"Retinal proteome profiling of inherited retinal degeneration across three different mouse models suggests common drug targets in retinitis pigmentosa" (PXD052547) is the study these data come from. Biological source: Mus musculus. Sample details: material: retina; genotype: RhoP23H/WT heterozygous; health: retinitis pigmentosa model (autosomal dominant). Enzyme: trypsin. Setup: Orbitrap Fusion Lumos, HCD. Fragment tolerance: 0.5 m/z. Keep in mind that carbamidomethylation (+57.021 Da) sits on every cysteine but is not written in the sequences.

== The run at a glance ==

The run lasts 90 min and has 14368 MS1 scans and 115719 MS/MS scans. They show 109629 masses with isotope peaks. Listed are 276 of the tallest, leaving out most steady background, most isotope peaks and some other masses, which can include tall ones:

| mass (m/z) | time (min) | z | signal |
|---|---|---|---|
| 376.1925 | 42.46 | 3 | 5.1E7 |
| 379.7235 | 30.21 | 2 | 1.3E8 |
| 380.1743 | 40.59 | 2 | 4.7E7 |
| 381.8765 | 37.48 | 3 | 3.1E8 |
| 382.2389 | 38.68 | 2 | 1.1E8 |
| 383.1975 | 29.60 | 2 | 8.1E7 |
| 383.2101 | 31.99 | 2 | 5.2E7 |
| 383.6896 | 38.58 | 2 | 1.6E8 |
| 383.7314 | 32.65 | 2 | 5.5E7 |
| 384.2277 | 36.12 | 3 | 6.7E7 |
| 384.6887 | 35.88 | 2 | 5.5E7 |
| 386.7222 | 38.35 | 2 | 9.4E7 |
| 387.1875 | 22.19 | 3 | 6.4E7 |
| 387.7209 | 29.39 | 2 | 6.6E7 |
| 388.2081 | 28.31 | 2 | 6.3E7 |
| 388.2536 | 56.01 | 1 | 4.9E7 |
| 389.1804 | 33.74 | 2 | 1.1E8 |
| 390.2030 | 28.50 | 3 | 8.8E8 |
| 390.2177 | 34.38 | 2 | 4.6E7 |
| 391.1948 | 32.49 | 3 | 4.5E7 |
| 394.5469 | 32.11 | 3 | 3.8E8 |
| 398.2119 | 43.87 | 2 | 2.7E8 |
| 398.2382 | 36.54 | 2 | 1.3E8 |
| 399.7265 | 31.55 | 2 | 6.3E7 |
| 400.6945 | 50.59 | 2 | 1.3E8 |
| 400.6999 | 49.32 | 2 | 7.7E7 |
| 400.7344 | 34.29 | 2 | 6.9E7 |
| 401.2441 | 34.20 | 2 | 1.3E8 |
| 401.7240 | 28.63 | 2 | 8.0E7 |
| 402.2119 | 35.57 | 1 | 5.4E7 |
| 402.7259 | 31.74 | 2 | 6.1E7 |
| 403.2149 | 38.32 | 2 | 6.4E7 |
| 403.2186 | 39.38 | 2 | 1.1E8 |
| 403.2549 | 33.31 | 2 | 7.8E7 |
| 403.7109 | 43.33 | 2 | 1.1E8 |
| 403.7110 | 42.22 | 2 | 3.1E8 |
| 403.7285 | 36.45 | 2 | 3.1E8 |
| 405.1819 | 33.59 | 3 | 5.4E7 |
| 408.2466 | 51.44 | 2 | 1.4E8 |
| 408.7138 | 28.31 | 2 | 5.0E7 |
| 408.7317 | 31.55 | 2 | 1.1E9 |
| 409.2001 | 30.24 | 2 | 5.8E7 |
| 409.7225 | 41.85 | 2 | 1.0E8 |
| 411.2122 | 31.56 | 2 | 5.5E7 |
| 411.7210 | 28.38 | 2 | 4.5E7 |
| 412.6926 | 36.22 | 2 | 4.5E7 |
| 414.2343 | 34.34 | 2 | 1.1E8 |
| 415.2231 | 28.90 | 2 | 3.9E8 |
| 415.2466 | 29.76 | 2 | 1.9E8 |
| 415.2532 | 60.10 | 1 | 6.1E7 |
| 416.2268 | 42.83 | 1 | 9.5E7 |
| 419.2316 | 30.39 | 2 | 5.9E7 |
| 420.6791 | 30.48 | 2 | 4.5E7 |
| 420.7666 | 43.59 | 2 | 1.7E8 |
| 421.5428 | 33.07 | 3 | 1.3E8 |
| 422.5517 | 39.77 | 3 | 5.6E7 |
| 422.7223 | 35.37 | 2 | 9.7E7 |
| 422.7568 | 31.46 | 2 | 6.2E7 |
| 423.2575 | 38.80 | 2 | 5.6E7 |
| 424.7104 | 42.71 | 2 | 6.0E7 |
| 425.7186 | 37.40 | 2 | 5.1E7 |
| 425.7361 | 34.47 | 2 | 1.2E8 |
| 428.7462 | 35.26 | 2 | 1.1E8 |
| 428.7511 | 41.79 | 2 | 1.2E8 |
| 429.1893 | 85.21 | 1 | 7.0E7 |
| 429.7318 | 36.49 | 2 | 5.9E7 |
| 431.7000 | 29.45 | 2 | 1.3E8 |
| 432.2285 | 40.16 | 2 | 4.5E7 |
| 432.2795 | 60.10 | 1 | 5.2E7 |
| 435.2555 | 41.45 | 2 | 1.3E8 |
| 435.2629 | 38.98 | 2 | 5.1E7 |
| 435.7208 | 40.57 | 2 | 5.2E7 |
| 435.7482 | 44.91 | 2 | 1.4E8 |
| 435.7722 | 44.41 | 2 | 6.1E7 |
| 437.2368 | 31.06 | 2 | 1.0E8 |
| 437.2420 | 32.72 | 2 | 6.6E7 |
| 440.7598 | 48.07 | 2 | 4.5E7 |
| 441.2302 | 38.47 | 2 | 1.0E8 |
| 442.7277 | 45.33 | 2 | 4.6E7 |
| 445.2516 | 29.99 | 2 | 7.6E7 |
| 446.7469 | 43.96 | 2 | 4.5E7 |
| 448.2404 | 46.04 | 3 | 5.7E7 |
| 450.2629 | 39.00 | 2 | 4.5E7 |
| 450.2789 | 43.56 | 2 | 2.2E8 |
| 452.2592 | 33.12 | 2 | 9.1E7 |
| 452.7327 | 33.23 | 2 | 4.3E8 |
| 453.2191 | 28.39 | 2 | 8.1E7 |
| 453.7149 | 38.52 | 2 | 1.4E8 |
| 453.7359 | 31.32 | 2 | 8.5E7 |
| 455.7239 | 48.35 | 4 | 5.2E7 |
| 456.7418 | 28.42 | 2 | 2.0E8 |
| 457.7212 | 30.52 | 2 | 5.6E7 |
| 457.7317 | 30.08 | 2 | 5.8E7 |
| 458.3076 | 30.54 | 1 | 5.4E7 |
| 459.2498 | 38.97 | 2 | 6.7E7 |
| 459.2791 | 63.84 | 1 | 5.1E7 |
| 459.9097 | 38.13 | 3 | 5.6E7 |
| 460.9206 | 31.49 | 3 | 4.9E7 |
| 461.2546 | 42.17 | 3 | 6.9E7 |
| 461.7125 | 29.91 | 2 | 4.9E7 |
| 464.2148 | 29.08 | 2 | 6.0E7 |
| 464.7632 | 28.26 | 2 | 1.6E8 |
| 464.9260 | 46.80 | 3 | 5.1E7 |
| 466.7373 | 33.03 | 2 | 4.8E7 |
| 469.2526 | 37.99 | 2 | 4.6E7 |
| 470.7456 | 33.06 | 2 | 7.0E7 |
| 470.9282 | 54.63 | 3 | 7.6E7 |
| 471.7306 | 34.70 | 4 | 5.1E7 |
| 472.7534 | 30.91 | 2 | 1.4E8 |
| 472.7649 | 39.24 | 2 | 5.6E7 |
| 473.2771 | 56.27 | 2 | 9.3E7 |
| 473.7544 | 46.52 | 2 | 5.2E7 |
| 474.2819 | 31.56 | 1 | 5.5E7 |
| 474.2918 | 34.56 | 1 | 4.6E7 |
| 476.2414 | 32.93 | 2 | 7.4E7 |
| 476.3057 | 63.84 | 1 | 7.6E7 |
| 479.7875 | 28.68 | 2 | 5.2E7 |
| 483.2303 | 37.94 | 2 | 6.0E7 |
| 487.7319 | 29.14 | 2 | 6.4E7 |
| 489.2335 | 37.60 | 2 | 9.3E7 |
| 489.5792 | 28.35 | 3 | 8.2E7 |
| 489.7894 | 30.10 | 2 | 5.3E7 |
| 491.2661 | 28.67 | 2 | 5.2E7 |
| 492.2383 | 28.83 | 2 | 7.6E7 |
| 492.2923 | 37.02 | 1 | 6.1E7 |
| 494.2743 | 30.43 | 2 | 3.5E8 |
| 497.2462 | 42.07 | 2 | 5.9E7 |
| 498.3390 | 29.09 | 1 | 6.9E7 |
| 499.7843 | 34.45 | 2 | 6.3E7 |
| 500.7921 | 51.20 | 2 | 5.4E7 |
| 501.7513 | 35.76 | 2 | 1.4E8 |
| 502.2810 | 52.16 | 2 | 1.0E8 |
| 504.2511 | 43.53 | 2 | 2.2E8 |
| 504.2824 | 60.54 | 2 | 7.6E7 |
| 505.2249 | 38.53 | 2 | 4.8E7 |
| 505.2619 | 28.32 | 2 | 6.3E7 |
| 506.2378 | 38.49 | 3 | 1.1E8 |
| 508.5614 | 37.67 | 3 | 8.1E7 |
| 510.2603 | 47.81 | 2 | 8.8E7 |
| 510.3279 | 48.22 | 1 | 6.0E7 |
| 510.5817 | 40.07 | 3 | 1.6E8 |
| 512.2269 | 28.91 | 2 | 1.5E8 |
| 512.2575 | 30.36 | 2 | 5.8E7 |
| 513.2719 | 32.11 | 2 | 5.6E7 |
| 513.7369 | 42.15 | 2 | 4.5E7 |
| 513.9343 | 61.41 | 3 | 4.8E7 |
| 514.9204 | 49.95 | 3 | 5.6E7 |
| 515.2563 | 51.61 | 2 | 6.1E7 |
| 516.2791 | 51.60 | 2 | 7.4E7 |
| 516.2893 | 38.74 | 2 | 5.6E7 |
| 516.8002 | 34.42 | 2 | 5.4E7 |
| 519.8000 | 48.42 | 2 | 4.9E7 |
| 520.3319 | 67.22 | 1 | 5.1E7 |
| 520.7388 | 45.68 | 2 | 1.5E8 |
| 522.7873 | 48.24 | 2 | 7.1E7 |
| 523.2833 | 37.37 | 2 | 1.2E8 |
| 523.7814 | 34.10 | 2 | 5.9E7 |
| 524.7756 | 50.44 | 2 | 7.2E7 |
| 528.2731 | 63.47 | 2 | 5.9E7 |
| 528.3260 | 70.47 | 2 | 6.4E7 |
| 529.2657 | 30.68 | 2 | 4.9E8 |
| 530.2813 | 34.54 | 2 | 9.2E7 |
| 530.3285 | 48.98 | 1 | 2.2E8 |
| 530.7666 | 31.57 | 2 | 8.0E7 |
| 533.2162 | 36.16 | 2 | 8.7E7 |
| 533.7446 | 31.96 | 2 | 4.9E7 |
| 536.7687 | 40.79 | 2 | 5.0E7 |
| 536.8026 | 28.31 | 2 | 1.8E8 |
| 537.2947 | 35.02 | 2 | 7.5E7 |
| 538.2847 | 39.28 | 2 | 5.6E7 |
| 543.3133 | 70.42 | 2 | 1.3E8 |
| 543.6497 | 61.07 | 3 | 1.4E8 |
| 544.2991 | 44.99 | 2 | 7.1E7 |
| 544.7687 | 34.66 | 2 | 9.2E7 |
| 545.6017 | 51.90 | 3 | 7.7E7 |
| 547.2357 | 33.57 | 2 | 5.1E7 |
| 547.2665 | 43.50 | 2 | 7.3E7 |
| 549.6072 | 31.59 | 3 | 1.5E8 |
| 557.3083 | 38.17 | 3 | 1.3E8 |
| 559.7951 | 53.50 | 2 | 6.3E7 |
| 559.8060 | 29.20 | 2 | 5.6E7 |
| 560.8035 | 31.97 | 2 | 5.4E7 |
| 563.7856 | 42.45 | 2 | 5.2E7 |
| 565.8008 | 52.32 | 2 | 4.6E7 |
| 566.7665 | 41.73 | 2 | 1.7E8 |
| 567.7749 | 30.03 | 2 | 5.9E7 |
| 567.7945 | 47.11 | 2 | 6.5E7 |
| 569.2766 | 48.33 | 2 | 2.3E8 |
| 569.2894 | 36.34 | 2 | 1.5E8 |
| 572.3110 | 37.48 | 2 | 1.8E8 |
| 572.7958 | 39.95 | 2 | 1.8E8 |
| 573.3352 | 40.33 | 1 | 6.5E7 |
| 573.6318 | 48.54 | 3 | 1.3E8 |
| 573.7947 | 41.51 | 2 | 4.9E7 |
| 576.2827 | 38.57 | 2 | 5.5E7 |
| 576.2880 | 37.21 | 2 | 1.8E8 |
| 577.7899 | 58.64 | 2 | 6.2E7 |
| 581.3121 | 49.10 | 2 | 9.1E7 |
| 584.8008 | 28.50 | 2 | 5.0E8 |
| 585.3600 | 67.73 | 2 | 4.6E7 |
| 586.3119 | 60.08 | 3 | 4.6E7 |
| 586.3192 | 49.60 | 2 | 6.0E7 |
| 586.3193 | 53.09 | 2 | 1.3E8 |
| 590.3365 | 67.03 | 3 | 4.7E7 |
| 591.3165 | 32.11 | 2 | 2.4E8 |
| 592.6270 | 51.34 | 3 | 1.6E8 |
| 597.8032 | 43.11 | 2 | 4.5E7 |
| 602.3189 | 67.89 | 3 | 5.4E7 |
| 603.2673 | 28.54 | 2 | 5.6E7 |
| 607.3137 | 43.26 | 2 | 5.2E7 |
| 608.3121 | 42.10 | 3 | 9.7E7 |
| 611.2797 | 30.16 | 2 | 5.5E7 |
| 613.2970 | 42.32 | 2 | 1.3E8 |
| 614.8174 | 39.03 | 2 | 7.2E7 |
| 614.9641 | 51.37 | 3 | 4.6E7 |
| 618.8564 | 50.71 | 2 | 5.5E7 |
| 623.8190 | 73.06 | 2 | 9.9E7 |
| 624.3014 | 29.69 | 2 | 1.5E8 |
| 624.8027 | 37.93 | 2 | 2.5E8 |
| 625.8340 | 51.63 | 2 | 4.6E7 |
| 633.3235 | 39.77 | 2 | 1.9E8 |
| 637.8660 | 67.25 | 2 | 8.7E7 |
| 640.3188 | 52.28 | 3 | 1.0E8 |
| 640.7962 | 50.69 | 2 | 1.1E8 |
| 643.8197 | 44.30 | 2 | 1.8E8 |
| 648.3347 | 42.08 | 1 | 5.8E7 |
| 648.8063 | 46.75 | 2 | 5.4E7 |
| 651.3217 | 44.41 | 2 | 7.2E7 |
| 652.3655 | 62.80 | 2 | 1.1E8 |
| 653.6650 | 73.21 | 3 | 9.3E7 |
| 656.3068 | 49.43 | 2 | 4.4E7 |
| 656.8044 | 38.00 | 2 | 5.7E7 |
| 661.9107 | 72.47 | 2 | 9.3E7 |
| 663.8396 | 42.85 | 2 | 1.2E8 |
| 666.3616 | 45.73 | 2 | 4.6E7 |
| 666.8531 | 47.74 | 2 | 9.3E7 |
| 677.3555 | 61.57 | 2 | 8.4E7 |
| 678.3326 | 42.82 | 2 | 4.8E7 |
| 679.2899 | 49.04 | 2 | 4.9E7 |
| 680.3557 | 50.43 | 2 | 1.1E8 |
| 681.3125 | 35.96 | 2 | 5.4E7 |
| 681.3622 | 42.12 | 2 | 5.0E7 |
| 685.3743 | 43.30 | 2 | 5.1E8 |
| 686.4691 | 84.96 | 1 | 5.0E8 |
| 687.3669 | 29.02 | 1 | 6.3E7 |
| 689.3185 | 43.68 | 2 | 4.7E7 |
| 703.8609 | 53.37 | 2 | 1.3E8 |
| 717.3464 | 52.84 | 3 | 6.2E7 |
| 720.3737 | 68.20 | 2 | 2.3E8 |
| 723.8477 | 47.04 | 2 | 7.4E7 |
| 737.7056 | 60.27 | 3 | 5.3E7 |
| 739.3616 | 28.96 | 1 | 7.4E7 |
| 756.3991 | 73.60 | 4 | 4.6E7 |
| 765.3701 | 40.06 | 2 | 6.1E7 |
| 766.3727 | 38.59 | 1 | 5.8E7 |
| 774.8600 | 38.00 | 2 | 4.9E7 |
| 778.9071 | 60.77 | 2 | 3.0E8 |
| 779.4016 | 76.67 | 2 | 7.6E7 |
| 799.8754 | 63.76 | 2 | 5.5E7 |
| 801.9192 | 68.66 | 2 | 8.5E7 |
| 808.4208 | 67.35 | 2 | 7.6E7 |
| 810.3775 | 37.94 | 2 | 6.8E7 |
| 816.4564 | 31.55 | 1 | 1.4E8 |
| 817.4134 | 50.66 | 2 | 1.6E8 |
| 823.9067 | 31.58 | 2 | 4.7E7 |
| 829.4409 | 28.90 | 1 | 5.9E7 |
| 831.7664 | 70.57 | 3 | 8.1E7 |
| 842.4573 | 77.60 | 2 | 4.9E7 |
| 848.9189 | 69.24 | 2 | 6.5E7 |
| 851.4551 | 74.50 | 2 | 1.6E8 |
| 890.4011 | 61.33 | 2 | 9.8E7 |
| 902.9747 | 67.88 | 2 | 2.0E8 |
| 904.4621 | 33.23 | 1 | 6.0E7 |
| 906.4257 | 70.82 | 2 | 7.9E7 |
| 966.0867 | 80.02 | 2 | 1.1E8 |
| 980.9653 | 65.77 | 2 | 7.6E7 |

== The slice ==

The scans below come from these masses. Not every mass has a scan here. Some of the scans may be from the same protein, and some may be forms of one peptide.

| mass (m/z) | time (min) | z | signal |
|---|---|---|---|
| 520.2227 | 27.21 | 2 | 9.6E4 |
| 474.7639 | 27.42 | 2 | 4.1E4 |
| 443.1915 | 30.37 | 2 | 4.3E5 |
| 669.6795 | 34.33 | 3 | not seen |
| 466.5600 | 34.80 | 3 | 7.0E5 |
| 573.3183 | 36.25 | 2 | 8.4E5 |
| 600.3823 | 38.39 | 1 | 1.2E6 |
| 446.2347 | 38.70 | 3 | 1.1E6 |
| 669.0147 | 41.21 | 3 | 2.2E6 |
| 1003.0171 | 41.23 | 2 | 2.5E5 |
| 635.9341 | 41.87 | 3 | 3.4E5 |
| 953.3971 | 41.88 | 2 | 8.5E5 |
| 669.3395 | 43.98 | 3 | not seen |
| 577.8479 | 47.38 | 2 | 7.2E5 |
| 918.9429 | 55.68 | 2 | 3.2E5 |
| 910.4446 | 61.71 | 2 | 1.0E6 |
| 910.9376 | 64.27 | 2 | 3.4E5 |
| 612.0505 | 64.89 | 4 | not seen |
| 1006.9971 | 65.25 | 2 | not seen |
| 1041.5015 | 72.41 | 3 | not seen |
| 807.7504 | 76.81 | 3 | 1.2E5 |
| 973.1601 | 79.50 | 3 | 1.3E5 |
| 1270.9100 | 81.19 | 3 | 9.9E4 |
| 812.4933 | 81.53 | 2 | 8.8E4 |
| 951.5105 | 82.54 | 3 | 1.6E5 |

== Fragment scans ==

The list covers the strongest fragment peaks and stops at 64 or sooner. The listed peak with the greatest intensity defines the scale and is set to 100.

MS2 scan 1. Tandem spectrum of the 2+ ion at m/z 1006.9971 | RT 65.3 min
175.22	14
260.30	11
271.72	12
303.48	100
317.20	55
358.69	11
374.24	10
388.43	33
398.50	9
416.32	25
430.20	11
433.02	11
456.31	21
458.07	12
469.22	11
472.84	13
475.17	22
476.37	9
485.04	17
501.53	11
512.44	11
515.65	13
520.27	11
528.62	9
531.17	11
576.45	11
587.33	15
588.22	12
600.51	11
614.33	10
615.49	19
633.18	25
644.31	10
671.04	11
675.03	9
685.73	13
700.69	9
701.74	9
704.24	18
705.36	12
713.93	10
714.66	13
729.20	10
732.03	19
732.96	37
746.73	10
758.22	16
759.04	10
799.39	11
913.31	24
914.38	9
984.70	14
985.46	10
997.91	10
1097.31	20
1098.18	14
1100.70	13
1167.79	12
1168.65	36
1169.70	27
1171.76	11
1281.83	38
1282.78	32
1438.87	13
Peptide matches:
#1 GSGDVCGVLALAPGANVGDGAR (near certain)
Identified fragments: 175.22 (y1) | 303.48 (y3) | 317.20 (b4) | 416.32 (b5) | 475.17 (y5) | 476.37 (y5 M+1) | 576.45 (b6) | 633.18 (b7) | 704.24 (a8) | 799.39 (y9-NH3 or y17^2) | 913.31 (y10) | 914.38 (y10 M+1) | 984.70 (y11) | 997.91 (p-H2O^2) | 1100.70 (b12) | 1168.65 (y13) | 1169.70 (y13 M+1) | 1281.83 (y14) | 1282.78 (y14 M+1)

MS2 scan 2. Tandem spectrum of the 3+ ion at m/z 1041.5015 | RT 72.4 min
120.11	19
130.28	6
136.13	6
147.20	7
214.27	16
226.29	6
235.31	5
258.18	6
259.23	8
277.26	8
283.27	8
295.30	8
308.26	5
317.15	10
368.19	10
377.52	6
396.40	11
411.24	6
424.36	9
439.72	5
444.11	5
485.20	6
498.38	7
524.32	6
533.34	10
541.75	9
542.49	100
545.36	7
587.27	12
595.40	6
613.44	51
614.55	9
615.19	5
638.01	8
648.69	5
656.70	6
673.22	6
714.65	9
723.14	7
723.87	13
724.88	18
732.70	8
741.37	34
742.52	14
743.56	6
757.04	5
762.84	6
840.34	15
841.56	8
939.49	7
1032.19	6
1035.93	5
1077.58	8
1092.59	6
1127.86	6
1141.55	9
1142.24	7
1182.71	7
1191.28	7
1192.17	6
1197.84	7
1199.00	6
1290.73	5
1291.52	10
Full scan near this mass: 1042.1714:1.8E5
Peptide matches:
#1 FM(ox)EYPHFPPLSTFGGAEEEVVQAPQGIK with an M+1 precursor (very likely)
Identified fragments: 120.11 (immonium F) | 136.13 (immonium Y) | 147.20 (y1) | 277.26 (b2-H2O) | 295.30 (b2) | 317.15 (y3) | 396.40 (a3) | 411.24 (b6^2) | 424.36 (b3) | 533.34 (b8^2) | 542.49 (y5) | 587.27 (b4) | 595.40 (y6-H2O) | 613.44 (y6) | 614.55 (y6 M+1) | 741.37 (y7) | 742.52 (y7 M+1) | 840.34 (y8 or y24-NH3^3) | 939.49 (y9) | 1077.58 (y21^2) | 1141.55 (b20^2) | 1191.28 (b21^2) | 1197.84 (y11) | 1199.00 (y11 M+1) | 1290.73 (b23^2)

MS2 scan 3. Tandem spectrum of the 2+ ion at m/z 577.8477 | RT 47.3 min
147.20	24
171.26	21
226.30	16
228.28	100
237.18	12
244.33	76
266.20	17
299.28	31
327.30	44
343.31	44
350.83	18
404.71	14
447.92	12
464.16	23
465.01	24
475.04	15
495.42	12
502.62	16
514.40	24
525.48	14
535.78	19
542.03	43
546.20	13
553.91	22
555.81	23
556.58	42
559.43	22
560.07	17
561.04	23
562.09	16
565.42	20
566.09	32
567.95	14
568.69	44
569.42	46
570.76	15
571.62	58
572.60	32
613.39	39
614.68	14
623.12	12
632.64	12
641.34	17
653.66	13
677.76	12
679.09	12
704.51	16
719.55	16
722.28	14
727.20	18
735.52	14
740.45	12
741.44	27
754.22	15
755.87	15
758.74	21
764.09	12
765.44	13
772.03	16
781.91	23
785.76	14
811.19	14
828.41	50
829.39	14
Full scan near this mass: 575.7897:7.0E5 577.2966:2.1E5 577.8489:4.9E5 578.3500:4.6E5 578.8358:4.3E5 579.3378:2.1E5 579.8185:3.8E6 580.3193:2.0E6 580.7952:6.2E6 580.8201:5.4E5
Peptide matches:
#1 GGIVSQVK(carb)VPK (very likely)
Identified fragments: 147.20 (y1) | 226.30 (y2-H2O) | 228.28 (b3) | 244.33 (y2) | 299.28 (a4) | 327.30 (b4) | 343.31 (y3) | 514.40 (y4) | 568.69 (p-H2O^2) | 613.39 (y5) | 641.34 (b7) | 741.44 (y6) | 828.41 (y7) | 829.39 (y7 M+1)

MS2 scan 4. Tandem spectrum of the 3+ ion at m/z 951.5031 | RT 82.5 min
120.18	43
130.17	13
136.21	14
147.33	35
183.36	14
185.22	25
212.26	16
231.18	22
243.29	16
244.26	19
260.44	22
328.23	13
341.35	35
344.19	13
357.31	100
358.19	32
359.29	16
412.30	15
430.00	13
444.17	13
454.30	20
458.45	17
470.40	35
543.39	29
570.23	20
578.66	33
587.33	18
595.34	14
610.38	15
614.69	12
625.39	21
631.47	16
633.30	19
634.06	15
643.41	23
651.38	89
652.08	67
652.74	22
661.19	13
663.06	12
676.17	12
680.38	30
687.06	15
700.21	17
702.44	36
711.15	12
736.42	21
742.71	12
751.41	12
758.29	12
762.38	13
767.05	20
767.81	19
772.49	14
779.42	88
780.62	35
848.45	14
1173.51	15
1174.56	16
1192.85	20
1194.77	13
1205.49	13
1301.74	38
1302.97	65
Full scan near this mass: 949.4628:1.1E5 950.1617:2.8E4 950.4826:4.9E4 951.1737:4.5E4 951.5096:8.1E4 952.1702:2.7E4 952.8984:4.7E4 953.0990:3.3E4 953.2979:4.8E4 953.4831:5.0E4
Peptide matches:
#1 IANLMHVPPSLFTEPNEISQYLPIK with an M+1 precursor (toss-up)
#2 IANLMHVPPSLFTEPN(deam)EISQYLPIK (long shot)
Identified fragments (top candidate): 120.18 (immonium F) | 130.17 (y1-NH3) | 136.21 (immonium Y) | 147.33 (y1) | 185.22 (b2) | 357.31 (y3) | 358.19 (y3 M+1) | 412.30 (b4) | 470.40 (y4) | 543.39 (b5) | 587.33 (b11^2) | 651.38 (y11^2) | 652.08 (b12-H2O^2) | 661.19 (b12^2) | 680.38 (b6) | 702.44 (b13-H2O^2) | 762.38 (b7-NH3) | 779.42 (b7) | 780.62 (b7 M+1) | 848.45 (y7) | 1301.74 (y11)

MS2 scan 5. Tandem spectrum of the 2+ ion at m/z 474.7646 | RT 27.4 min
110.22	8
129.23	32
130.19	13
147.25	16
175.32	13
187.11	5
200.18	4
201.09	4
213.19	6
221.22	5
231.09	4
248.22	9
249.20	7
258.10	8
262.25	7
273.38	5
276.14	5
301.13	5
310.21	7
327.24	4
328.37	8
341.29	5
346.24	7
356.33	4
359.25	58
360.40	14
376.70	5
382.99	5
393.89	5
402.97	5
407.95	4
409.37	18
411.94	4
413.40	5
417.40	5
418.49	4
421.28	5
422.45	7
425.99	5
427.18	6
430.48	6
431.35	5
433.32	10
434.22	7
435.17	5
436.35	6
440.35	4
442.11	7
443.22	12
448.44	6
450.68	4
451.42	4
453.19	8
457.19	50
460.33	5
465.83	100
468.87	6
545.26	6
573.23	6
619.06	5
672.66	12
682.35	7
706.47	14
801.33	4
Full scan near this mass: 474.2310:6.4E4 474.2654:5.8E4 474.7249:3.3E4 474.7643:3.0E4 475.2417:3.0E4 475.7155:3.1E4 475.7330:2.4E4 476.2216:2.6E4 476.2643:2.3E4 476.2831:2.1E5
Peptide matches:
#1 KSGRSGQTK (likely)
#2 LSQMILDK with an M+1 precursor (long shot)
The evidence is split between these peptides.
Identified fragments (top candidate): 129.23 (y1-H2O) | 147.25 (y1) | 248.22 (y2) | 359.25 (y3-NH3) | 360.40 (y3-NH3 M+1) | 433.32 (y4) | 465.83 (p-H2O^2) | 573.23 (b6)

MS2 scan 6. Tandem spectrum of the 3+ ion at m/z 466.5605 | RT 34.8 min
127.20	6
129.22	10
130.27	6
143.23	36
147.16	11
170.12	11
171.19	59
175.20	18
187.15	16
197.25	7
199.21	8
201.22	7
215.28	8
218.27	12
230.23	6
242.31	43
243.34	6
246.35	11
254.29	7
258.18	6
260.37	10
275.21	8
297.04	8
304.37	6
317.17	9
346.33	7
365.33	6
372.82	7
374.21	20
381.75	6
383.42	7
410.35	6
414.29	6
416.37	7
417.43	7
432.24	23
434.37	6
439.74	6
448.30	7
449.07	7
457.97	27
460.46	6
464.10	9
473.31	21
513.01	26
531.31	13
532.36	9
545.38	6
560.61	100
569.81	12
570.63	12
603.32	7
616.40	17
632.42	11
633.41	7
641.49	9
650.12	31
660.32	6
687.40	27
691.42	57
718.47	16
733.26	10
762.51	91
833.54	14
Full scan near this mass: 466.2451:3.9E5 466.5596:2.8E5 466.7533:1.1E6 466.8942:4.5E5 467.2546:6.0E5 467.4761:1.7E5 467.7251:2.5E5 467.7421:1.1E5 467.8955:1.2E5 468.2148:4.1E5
Peptide matches:
#1 VCNPCHEQLIK (near certain)
Identified fragments: 147.16 (y1) | 187.15 (y3^2) | 260.37 (y2) | 374.21 (b3) | 449.07 (b7^2) | 464.10 (y7^2) | 513.01 (y8^2) | 569.81 (y9^2 or b9^2) | 650.12 (y10^2)

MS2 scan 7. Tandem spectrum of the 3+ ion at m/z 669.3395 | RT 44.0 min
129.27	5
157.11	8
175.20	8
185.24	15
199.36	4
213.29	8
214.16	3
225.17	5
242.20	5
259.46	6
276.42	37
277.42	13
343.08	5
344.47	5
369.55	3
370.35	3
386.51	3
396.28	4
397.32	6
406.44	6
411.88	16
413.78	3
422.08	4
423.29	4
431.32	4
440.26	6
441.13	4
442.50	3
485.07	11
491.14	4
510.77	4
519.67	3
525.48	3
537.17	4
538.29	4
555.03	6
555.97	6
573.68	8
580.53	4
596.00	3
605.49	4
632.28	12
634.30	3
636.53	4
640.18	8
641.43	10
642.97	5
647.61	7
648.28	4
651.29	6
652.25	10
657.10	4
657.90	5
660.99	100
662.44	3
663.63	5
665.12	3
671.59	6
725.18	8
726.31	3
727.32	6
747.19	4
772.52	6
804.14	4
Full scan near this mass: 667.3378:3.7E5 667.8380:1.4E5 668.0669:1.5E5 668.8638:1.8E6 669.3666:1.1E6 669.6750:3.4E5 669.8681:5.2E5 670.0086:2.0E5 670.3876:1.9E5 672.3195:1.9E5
Peptide matches: unknown

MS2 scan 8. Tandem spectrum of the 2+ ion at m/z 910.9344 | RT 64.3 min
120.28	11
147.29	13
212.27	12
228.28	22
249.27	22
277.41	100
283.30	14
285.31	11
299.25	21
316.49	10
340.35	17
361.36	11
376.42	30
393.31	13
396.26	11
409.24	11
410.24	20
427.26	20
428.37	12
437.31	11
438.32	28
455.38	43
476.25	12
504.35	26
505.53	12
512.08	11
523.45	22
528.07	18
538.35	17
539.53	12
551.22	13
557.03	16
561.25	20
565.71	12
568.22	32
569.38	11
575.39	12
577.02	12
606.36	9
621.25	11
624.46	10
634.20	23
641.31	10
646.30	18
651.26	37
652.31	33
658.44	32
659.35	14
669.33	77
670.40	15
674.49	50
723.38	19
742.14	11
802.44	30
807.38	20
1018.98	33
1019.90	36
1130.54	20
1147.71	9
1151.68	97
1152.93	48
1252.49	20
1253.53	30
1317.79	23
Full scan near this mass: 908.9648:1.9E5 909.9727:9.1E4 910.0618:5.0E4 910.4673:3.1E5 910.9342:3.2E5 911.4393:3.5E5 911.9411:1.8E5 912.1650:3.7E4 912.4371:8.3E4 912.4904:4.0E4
Peptide matches:
#1 FEVQGLQPN(deam)GEEMTLK (near certain)
Identified fragments: 147.29 (y1) | 249.27 (a2) | 277.41 (b2) | 361.36 (y3) | 376.42 (b3) | 476.25 (a4) | 504.35 (b4) | 505.53 (b4 M+1) | 561.25 (b5) | 621.25 (y5) | 674.49 (b6) | 723.38 (y13^2) | 802.44 (b7) | 807.38 (y7) | 1019.90 (y9) | 1130.54 (y10-NH3) | 1147.71 (y10) | 1317.79 (y12)

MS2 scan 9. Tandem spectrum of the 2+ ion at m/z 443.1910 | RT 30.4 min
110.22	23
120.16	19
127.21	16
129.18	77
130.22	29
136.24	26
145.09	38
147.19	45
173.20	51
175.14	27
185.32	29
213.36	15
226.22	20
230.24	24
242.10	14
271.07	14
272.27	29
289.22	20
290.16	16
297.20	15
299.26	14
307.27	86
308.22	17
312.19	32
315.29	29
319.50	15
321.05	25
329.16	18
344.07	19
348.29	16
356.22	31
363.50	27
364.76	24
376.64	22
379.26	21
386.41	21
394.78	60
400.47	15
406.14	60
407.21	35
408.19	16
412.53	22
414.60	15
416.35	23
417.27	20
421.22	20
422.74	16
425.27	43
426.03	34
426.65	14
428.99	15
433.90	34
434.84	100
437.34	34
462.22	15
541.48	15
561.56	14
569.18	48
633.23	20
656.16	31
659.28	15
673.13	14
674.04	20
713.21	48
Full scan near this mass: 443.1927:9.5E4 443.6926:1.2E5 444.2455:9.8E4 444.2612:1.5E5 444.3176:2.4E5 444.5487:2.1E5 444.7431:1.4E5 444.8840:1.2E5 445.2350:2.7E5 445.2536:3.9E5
Peptide matches:
#1 DGGSYVCK (near certain)
Identified fragments: 145.09 (a2) | 147.19 (y1) | 173.20 (b2) | 307.27 (y2) | 406.14 (y3) | 433.90 (p-H2O^2) | 569.18 (y4) | 656.16 (y5) | 713.21 (y6)

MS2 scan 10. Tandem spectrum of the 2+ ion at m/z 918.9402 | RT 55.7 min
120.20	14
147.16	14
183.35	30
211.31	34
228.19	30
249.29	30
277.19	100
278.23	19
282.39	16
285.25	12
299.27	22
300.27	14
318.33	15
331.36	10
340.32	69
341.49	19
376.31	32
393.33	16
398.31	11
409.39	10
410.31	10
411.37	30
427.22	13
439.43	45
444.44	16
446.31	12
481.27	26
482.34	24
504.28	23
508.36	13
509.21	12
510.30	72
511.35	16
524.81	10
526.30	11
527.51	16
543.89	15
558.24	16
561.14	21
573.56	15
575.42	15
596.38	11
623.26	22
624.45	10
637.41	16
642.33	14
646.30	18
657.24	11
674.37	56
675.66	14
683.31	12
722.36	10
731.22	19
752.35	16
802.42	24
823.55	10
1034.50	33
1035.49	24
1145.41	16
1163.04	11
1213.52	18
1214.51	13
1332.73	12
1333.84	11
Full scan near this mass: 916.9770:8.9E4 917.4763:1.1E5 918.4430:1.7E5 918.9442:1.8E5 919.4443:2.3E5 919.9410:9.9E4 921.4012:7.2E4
Compared with scan 8, this peptide measures about 16.01 Da heavier. Recurring here: scan 8's b2, b3, b4, b6, b7 and y1. Moved by the same mass: that scan's y5 to 637.41, y7 to 823.55, y9 to 1035.49.
Peptide matches:
#1 FEVQGLQPN(deam)GEEM(ox)TLK (very likely)
#2 FEVQGLQPNGEEM(ox)TLK with an M+1 precursor (long shot)
Identified fragments (top candidate): 147.16 (y1) | 249.29 (a2) | 277.19 (b2) | 376.31 (b3) | 504.28 (b4) | 508.36 (y4) | 637.41 (y5) | 646.30 (a6) | 674.37 (b6) | 802.42 (b7) | 823.55 (y7) | 1035.49 (y9)

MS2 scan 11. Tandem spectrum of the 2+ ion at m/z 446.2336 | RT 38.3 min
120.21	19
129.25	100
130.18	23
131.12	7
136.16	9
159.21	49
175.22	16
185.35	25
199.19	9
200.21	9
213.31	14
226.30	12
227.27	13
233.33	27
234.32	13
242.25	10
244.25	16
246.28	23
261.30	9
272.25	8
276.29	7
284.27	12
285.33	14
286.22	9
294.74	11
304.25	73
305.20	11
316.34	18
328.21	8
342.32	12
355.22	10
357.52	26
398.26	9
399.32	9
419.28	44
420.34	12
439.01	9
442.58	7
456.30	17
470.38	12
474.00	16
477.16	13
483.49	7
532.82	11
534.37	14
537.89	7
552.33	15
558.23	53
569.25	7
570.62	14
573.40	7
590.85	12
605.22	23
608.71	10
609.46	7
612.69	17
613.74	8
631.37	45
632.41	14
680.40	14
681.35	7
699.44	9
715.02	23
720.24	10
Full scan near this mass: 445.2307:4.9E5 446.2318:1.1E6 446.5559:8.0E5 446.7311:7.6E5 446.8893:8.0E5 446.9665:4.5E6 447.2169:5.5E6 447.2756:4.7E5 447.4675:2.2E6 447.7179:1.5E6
Peptide matches: not identified

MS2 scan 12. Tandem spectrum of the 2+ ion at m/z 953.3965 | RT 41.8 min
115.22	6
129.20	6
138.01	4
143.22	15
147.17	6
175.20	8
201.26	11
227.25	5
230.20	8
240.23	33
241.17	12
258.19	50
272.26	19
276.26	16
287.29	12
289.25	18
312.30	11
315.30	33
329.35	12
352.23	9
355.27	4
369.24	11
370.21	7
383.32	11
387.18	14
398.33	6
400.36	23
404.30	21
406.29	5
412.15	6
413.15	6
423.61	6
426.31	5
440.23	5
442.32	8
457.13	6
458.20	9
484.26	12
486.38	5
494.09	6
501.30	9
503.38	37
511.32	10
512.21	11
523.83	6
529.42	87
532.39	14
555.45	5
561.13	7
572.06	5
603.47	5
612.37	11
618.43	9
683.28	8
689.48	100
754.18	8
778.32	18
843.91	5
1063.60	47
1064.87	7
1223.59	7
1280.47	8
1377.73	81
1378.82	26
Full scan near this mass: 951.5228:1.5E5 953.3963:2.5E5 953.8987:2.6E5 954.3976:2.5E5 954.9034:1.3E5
Peptide matches:
#1 AAEQEPGCPGMCDVQTR (near certain)
Identified fragments: 115.22 (a2) | 143.22 (b2) | 175.20 (y1) | 272.26 (b3) | 276.26 (y2) | 383.32 (b4-NH3) | 400.36 (b4) | 404.30 (y3) | 486.38 (y4-NH3) | 501.30 (a5) | 503.38 (y4) | 511.32 (b5-H2O) | 512.21 (b5-NH3) | 529.42 (b5) | 532.39 (y9^2) | 603.47 (y10-H2O^2) | 612.37 (y10^2) | 618.43 (y5) | 683.28 (b7) | 689.48 (y12^2) | 754.18 (y13^2) | 778.32 (y6) | 1063.60 (y9) | 1223.59 (y10) | 1377.73 (y12) | 1378.82 (y12 M+1)

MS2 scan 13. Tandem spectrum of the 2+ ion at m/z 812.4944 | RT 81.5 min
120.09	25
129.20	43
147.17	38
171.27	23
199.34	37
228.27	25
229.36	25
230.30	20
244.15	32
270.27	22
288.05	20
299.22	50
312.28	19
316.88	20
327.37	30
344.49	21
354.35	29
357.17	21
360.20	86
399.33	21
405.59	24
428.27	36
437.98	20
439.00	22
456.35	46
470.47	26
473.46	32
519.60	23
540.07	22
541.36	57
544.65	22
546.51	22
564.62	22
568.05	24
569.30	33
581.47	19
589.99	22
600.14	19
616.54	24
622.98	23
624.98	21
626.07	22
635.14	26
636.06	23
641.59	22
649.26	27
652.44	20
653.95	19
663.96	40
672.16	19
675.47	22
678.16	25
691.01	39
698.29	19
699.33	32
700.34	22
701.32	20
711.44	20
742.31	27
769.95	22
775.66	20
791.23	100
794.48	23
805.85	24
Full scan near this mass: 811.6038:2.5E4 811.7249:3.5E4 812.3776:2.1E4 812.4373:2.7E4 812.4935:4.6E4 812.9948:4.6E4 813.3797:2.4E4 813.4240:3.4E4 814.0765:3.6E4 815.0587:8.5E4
Peptide matches:
#1 GLGVEIAK(carb)NIILGGVK (very likely)
Identified fragments: 129.20 (y1-H2O) | 147.17 (y1) | 171.27 (b2) | 228.27 (b3 or y2-H2O) | 327.37 (b4) | 360.20 (y4) | 456.35 (b5) | 473.46 (y5) | 541.36 (a6) | 569.30 (b6) | 699.33 (y7 or y13^2) | 794.48 (b8-NH3)

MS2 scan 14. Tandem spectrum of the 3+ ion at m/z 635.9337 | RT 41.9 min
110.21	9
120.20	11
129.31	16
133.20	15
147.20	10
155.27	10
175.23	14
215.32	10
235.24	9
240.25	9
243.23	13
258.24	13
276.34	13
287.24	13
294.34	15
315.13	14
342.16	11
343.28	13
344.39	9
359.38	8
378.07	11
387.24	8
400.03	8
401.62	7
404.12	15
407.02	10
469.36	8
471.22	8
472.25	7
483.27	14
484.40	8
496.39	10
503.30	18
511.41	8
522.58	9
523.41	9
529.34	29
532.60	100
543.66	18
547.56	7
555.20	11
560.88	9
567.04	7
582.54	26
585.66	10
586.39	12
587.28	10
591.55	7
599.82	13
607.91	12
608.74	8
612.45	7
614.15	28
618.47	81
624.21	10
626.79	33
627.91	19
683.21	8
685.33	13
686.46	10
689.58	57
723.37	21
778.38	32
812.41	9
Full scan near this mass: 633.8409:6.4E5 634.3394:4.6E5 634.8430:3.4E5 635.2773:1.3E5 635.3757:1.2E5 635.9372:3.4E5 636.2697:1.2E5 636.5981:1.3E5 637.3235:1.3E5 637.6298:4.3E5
The same neutral mass as scan 12, at another charge and at about the same time. Recurring here: scan 12's y1, y2, y4, y5, y6, y9^2, y10^2 and y12^2.
Peptide matches:
#1 AAEQEPGCPGMCDVQTR (near certain)
Identified fragments: 175.23 (y1) | 258.24 (y2-H2O) | 276.34 (y2) | 400.03 (b4) | 503.30 (y4) | 511.41 (b5-H2O) | 529.34 (b5) | 532.60 (y9^2) | 612.45 (y10^2) | 618.47 (y5) | 689.58 (y12^2) | 778.38 (y6)

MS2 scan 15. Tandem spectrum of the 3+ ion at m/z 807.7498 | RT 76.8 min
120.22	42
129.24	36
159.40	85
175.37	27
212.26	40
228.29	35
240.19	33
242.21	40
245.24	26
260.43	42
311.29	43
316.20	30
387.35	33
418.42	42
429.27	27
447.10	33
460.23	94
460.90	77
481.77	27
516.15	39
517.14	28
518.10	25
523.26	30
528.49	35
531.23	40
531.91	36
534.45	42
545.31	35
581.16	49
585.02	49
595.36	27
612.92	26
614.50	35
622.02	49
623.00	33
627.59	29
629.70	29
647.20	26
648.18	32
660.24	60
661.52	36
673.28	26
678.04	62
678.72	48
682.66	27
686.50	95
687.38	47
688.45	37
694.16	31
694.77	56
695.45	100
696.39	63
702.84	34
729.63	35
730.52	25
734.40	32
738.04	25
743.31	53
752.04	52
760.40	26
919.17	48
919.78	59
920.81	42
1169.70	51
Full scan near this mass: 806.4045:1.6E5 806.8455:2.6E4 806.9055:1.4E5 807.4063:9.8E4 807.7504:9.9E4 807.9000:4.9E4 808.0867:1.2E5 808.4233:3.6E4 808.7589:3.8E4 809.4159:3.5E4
Peptide matches:
#1 EKEFPFALVVQTLPGTCEDLK (near certain)
Identified fragments: 120.22 (immonium F) | 129.24 (y1-H2O) | 260.43 (y2) | 387.35 (b3) | 481.77 (b8^2) | 534.45 (b4) | 581.16 (b10^2) | 695.45 (b12^2) | 752.04 (b13^2) | 760.40 (b6-H2O) | 919.78 (y8) | 920.81 (y8 M+1)

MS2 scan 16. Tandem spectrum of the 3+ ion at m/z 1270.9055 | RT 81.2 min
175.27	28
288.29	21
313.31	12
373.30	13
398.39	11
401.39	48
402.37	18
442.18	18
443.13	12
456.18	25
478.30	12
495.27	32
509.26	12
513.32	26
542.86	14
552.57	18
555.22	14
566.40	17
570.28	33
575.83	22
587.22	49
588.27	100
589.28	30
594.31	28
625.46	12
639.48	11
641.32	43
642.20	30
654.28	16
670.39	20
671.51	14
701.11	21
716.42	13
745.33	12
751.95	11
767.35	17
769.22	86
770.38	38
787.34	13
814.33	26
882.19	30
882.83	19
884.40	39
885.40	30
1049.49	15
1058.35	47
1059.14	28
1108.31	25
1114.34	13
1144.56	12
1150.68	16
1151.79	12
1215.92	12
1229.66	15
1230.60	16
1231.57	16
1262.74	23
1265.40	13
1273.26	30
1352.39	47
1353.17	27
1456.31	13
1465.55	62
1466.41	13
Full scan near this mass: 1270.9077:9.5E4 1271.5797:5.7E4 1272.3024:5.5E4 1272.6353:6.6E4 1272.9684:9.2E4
Peptide matches:
#1 DPDQGGAQIPEPCGTGDPGSAEASGTQ(deam)DTEPSLWLLR (likely)
Identified fragments: 175.27 (y1) | 288.29 (y2) | 401.39 (y3) | 402.37 (y3 M+1) | 456.18 (b4) | 495.27 (b5-H2O) | 513.32 (b5) | 570.28 (b6) | 587.22 (y4) | 641.32 (b7) | 769.22 (b8) | 770.38 (b8 M+1) | 787.34 (y6) | 882.19 (b9) | 884.40 (y7) | 1058.35 (y20^2) | 1108.31 (b11) | 1144.56 (y22^2) | 1229.66 (y10) | 1352.39 (y26^2) | 1465.55 (y28^2)

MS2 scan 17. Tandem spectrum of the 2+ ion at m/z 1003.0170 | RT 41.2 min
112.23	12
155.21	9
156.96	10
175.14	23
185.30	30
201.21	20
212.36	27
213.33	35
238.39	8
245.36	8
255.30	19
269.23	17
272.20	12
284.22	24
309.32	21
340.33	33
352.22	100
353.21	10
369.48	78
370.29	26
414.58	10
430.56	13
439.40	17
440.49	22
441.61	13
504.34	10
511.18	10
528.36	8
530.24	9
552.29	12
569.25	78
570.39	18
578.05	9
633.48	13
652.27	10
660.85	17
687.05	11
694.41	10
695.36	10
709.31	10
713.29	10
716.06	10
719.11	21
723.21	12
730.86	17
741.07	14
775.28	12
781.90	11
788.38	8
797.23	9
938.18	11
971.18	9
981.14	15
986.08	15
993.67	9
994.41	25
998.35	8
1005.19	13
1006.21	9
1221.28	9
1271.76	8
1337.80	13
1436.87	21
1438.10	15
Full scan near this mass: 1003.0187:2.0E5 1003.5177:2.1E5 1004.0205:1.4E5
Peptide matches:
#1 IVAERPGTNSTGPGPMAPPR (near certain)
Identified fragments: 175.14 (y1) | 185.30 (a2) | 213.33 (b2) | 255.30 (y2-NH3) | 272.20 (y2) | 284.22 (b3) | 352.22 (y3-NH3) | 353.21 (y3-NH3 M+1) | 369.48 (y3) | 370.29 (y3 M+1) | 440.49 (y4) | 552.29 (b5-NH3) | 569.25 (b5) | 570.39 (b5 M+1) | 719.11 (y15^2) | 797.23 (y16^2) | 994.41 (p-H2O^2) | 1337.80 (b14) | 1436.87 (y15)

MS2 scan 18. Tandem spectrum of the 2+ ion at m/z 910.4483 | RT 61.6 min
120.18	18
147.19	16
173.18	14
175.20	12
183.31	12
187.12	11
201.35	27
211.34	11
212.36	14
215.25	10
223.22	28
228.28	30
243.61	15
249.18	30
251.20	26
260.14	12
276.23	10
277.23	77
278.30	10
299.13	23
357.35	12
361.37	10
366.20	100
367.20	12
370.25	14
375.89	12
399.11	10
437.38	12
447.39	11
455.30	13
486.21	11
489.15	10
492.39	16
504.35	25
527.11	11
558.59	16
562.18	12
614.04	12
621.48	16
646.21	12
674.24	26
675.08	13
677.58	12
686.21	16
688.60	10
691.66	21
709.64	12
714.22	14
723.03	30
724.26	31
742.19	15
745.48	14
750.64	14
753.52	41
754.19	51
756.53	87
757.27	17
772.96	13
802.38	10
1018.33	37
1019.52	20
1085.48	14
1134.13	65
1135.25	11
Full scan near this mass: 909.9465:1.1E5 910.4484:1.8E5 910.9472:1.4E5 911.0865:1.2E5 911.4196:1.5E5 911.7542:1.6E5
Against scan 8, the neutral mass is about 0.97 Da lighter. Shared peaks include that scan's b2, b4, b7, y1, y3, y5 and y13^2.
Peptide matches:
#1 FEVQGLQPNGEEMTLK (near certain)
Identified fragments: 147.19 (y1) | 249.18 (a2) | 277.23 (b2) | 361.37 (y3) | 492.39 (y4) | 504.35 (b4) | 621.48 (y5) | 723.03 (y13^2) | 802.38 (b7)

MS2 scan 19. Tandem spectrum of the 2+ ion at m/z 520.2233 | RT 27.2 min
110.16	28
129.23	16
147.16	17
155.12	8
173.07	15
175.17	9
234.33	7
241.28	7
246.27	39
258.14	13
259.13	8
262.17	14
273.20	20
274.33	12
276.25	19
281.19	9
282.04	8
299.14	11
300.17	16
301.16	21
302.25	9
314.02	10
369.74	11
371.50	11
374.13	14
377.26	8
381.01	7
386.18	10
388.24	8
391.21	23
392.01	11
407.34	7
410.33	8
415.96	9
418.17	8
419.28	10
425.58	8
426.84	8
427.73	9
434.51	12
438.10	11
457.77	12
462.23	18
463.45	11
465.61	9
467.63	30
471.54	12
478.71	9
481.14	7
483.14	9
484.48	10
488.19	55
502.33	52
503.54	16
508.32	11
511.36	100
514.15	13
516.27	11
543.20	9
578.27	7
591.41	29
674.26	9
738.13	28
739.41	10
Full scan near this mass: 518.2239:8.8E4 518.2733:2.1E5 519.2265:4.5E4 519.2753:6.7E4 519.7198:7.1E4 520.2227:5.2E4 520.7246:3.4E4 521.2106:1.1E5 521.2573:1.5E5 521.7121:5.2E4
Peptide matches:
#1 ATEM(ox)EAESR (near certain)
Identified fragments: 155.12 (b2-H2O) | 173.07 (b2) | 175.17 (y1) | 262.17 (y2) | 369.74 (y6^2) | 374.13 (y3-NH3) | 391.21 (y3) | 462.23 (y4) | 511.36 (p-H2O^2) | 578.27 (b5) | 591.41 (y5)

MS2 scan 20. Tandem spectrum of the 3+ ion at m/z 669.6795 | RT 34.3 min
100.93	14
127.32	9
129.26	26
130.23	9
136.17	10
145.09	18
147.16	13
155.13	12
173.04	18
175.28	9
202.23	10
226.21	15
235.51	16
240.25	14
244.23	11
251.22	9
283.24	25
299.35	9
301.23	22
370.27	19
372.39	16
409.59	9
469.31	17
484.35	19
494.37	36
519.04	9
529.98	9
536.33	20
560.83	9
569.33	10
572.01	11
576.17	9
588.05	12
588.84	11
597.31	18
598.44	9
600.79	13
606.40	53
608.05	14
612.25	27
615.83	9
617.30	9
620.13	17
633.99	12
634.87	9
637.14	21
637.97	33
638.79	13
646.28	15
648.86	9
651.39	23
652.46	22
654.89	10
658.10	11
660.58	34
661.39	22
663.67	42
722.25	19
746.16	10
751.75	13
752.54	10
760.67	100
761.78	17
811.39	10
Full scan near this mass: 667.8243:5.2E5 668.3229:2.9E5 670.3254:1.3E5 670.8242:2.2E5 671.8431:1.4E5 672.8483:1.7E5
Peptide matches:
#1 ATQSVPKEEISDNNPHLK (very likely)
Identified fragments: 145.09 (a2) | 147.16 (y1) | 155.13 (b2-H2O) | 173.04 (b2) | 301.23 (b3) | 494.37 (y4) | 663.67 (p-H2O^3) | 722.25 (y6) | 760.67 (y13^2)

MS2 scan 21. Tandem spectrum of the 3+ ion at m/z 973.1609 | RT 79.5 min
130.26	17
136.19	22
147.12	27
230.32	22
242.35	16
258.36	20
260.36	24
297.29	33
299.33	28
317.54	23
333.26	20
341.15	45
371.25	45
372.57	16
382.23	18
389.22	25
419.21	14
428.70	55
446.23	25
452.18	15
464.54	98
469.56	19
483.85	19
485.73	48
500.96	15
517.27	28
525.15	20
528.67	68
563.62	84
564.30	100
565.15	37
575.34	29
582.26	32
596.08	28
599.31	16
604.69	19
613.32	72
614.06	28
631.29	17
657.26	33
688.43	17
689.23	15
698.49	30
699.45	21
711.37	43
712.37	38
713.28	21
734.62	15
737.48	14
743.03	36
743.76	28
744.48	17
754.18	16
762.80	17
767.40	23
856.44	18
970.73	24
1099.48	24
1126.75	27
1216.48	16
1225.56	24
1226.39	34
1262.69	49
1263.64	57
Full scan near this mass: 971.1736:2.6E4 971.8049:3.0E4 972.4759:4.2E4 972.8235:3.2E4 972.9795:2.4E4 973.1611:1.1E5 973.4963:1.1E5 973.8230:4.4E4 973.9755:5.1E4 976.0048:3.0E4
Peptide matches:
#1 HELDTFLAQAVSTQLYEPDQLQELK with an M+1 precursor (very likely)
Identified fragments: 136.19 (immonium Y) | 147.12 (y1) | 260.36 (y2) | 389.22 (y3) | 428.70 (b7^2) | 464.54 (b8^2) | 485.73 (y8^2) | 517.27 (y4) | 528.67 (b9^2) | 563.62 (b10^2) | 596.08 (b5) | 613.32 (b11^2 or y5-NH3) | 657.26 (b12^2) | 688.43 (y11^2) | 698.49 (b13-H2O^2) | 856.44 (b7) | 970.73 (y8) | 1099.48 (y9) | 1225.56 (b11) | 1262.69 (y10)

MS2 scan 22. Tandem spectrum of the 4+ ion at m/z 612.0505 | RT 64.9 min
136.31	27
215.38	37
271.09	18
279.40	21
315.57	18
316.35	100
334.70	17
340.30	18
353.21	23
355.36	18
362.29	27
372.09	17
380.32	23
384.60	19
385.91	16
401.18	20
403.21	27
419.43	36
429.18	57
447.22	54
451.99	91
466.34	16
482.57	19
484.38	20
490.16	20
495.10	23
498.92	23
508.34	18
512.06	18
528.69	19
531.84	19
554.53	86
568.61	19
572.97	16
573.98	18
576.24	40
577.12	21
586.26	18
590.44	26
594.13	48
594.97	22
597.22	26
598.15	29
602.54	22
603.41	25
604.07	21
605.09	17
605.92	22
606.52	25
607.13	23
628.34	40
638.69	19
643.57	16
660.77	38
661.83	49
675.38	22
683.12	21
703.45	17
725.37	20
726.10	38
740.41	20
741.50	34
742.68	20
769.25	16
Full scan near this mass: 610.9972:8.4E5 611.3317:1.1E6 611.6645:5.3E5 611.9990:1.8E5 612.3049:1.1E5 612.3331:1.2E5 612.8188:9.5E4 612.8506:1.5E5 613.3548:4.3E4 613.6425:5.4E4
Peptide matches: not identified

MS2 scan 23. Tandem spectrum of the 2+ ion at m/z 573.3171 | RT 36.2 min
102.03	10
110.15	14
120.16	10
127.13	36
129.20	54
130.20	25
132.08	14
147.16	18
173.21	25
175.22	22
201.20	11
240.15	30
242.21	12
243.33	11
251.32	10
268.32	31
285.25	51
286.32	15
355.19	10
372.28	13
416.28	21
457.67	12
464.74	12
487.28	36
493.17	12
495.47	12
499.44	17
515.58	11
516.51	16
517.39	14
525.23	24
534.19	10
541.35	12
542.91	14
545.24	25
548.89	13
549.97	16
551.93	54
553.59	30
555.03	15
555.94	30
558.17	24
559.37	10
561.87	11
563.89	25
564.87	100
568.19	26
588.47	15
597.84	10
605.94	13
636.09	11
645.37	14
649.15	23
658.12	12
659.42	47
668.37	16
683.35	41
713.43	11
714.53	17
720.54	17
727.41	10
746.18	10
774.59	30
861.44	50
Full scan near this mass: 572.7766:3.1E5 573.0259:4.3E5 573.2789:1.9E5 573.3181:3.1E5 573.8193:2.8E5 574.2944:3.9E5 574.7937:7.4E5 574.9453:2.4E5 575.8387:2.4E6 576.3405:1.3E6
Peptide matches:
#1 LK(carb)SDTAAAAVR (very likely)
Identified fragments: 175.22 (y1) | 285.25 (b2) | 355.19 (b3-NH3) | 372.28 (b3) | 416.28 (y4) | 487.28 (y5 or b4) | 541.35 (y6-NH3) | 588.47 (b5) | 659.42 (y7) | 861.44 (y9)

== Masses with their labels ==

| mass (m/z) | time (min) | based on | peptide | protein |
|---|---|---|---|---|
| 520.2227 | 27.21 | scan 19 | ATEM(ox)EAESR | Numa1 |
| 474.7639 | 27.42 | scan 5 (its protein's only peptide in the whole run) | KSGRSGQTK (uncertain) | Ankrd6, if the peptide is right (rests on one peptide) |
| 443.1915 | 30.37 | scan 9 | DGGSYVCK | Ncam2 |
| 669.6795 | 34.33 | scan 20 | ATQSVPKEEISDNNPHLK | Grpel1 (or a close relative) |
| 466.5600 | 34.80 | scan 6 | VCNPCHEQLIK | Rufy3 (or a close relative) |
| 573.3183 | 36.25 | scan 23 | LK(carb)SDTAAAAVR | Uba1 |
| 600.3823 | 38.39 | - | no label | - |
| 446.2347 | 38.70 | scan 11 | no label | - |
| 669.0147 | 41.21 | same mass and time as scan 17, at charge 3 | IVAERPGTNSTGPGPMAPPR | Trim28 |
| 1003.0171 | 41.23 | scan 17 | IVAERPGTNSTGPGPMAPPR | Trim28 |
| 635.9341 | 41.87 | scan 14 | AAEQEPGCPGMCDVQTR | a variant or close relative of Cngb1 |
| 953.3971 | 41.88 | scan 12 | AAEQEPGCPGMCDVQTR | a variant or close relative of Cngb1 |
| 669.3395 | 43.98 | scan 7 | no label | - |
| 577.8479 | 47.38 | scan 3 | GGIVSQVK(carb)VPK | Uba1 |
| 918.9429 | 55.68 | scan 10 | FEVQGLQPN(deam)GEEM(ox)TLK (modification uncertain) | Uba1 |
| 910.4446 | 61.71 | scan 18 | FEVQGLQPNGEEMTLK | Uba1 |
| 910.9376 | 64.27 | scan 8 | FEVQGLQPN(deam)GEEMTLK | Uba1 |
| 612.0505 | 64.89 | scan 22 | no label | - |
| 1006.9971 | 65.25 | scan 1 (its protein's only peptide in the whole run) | GSGDVCGVLALAPGANVGDGAR | Nat14 (rests on one peptide) |
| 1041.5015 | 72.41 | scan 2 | FM(ox)EYPHFPPLSTFGGAEEEVVQAPQGIK with an M+1 precursor | Lbhd1 |
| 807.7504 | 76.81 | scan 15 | EKEFPFALVVQTLPGTCEDLK | A2m |
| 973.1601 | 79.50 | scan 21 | HELDTFLAQAVSTQLYEPDQLQELK with an M+1 precursor | Fam120c |
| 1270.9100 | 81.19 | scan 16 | DPDQGGAQIPEPCGTGDPGSAEASGTQ(deam)DTEPSLWLLR (uncertain) | Cngb1, if the peptide is right |
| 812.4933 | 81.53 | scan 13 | GLGVEIAK(carb)NIILGGVK | Uba1 (or a close relative) |
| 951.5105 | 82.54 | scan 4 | IANLMHVPPSLFTEPNEISQYLPIK with an M+1 precursor (modification uncertain) | Tiprl |

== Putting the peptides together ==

- Scans 3, 8, 10, 13, 18 and 23: 4 peptides of Ubiquitin-like modifier-activating enzyme 1 (Uba1, Q02053). These scans cover residues 82-97, 289-299, 527-537 and 958-973 of its 1058 residues. 1 of the peptides could also come from a close relative.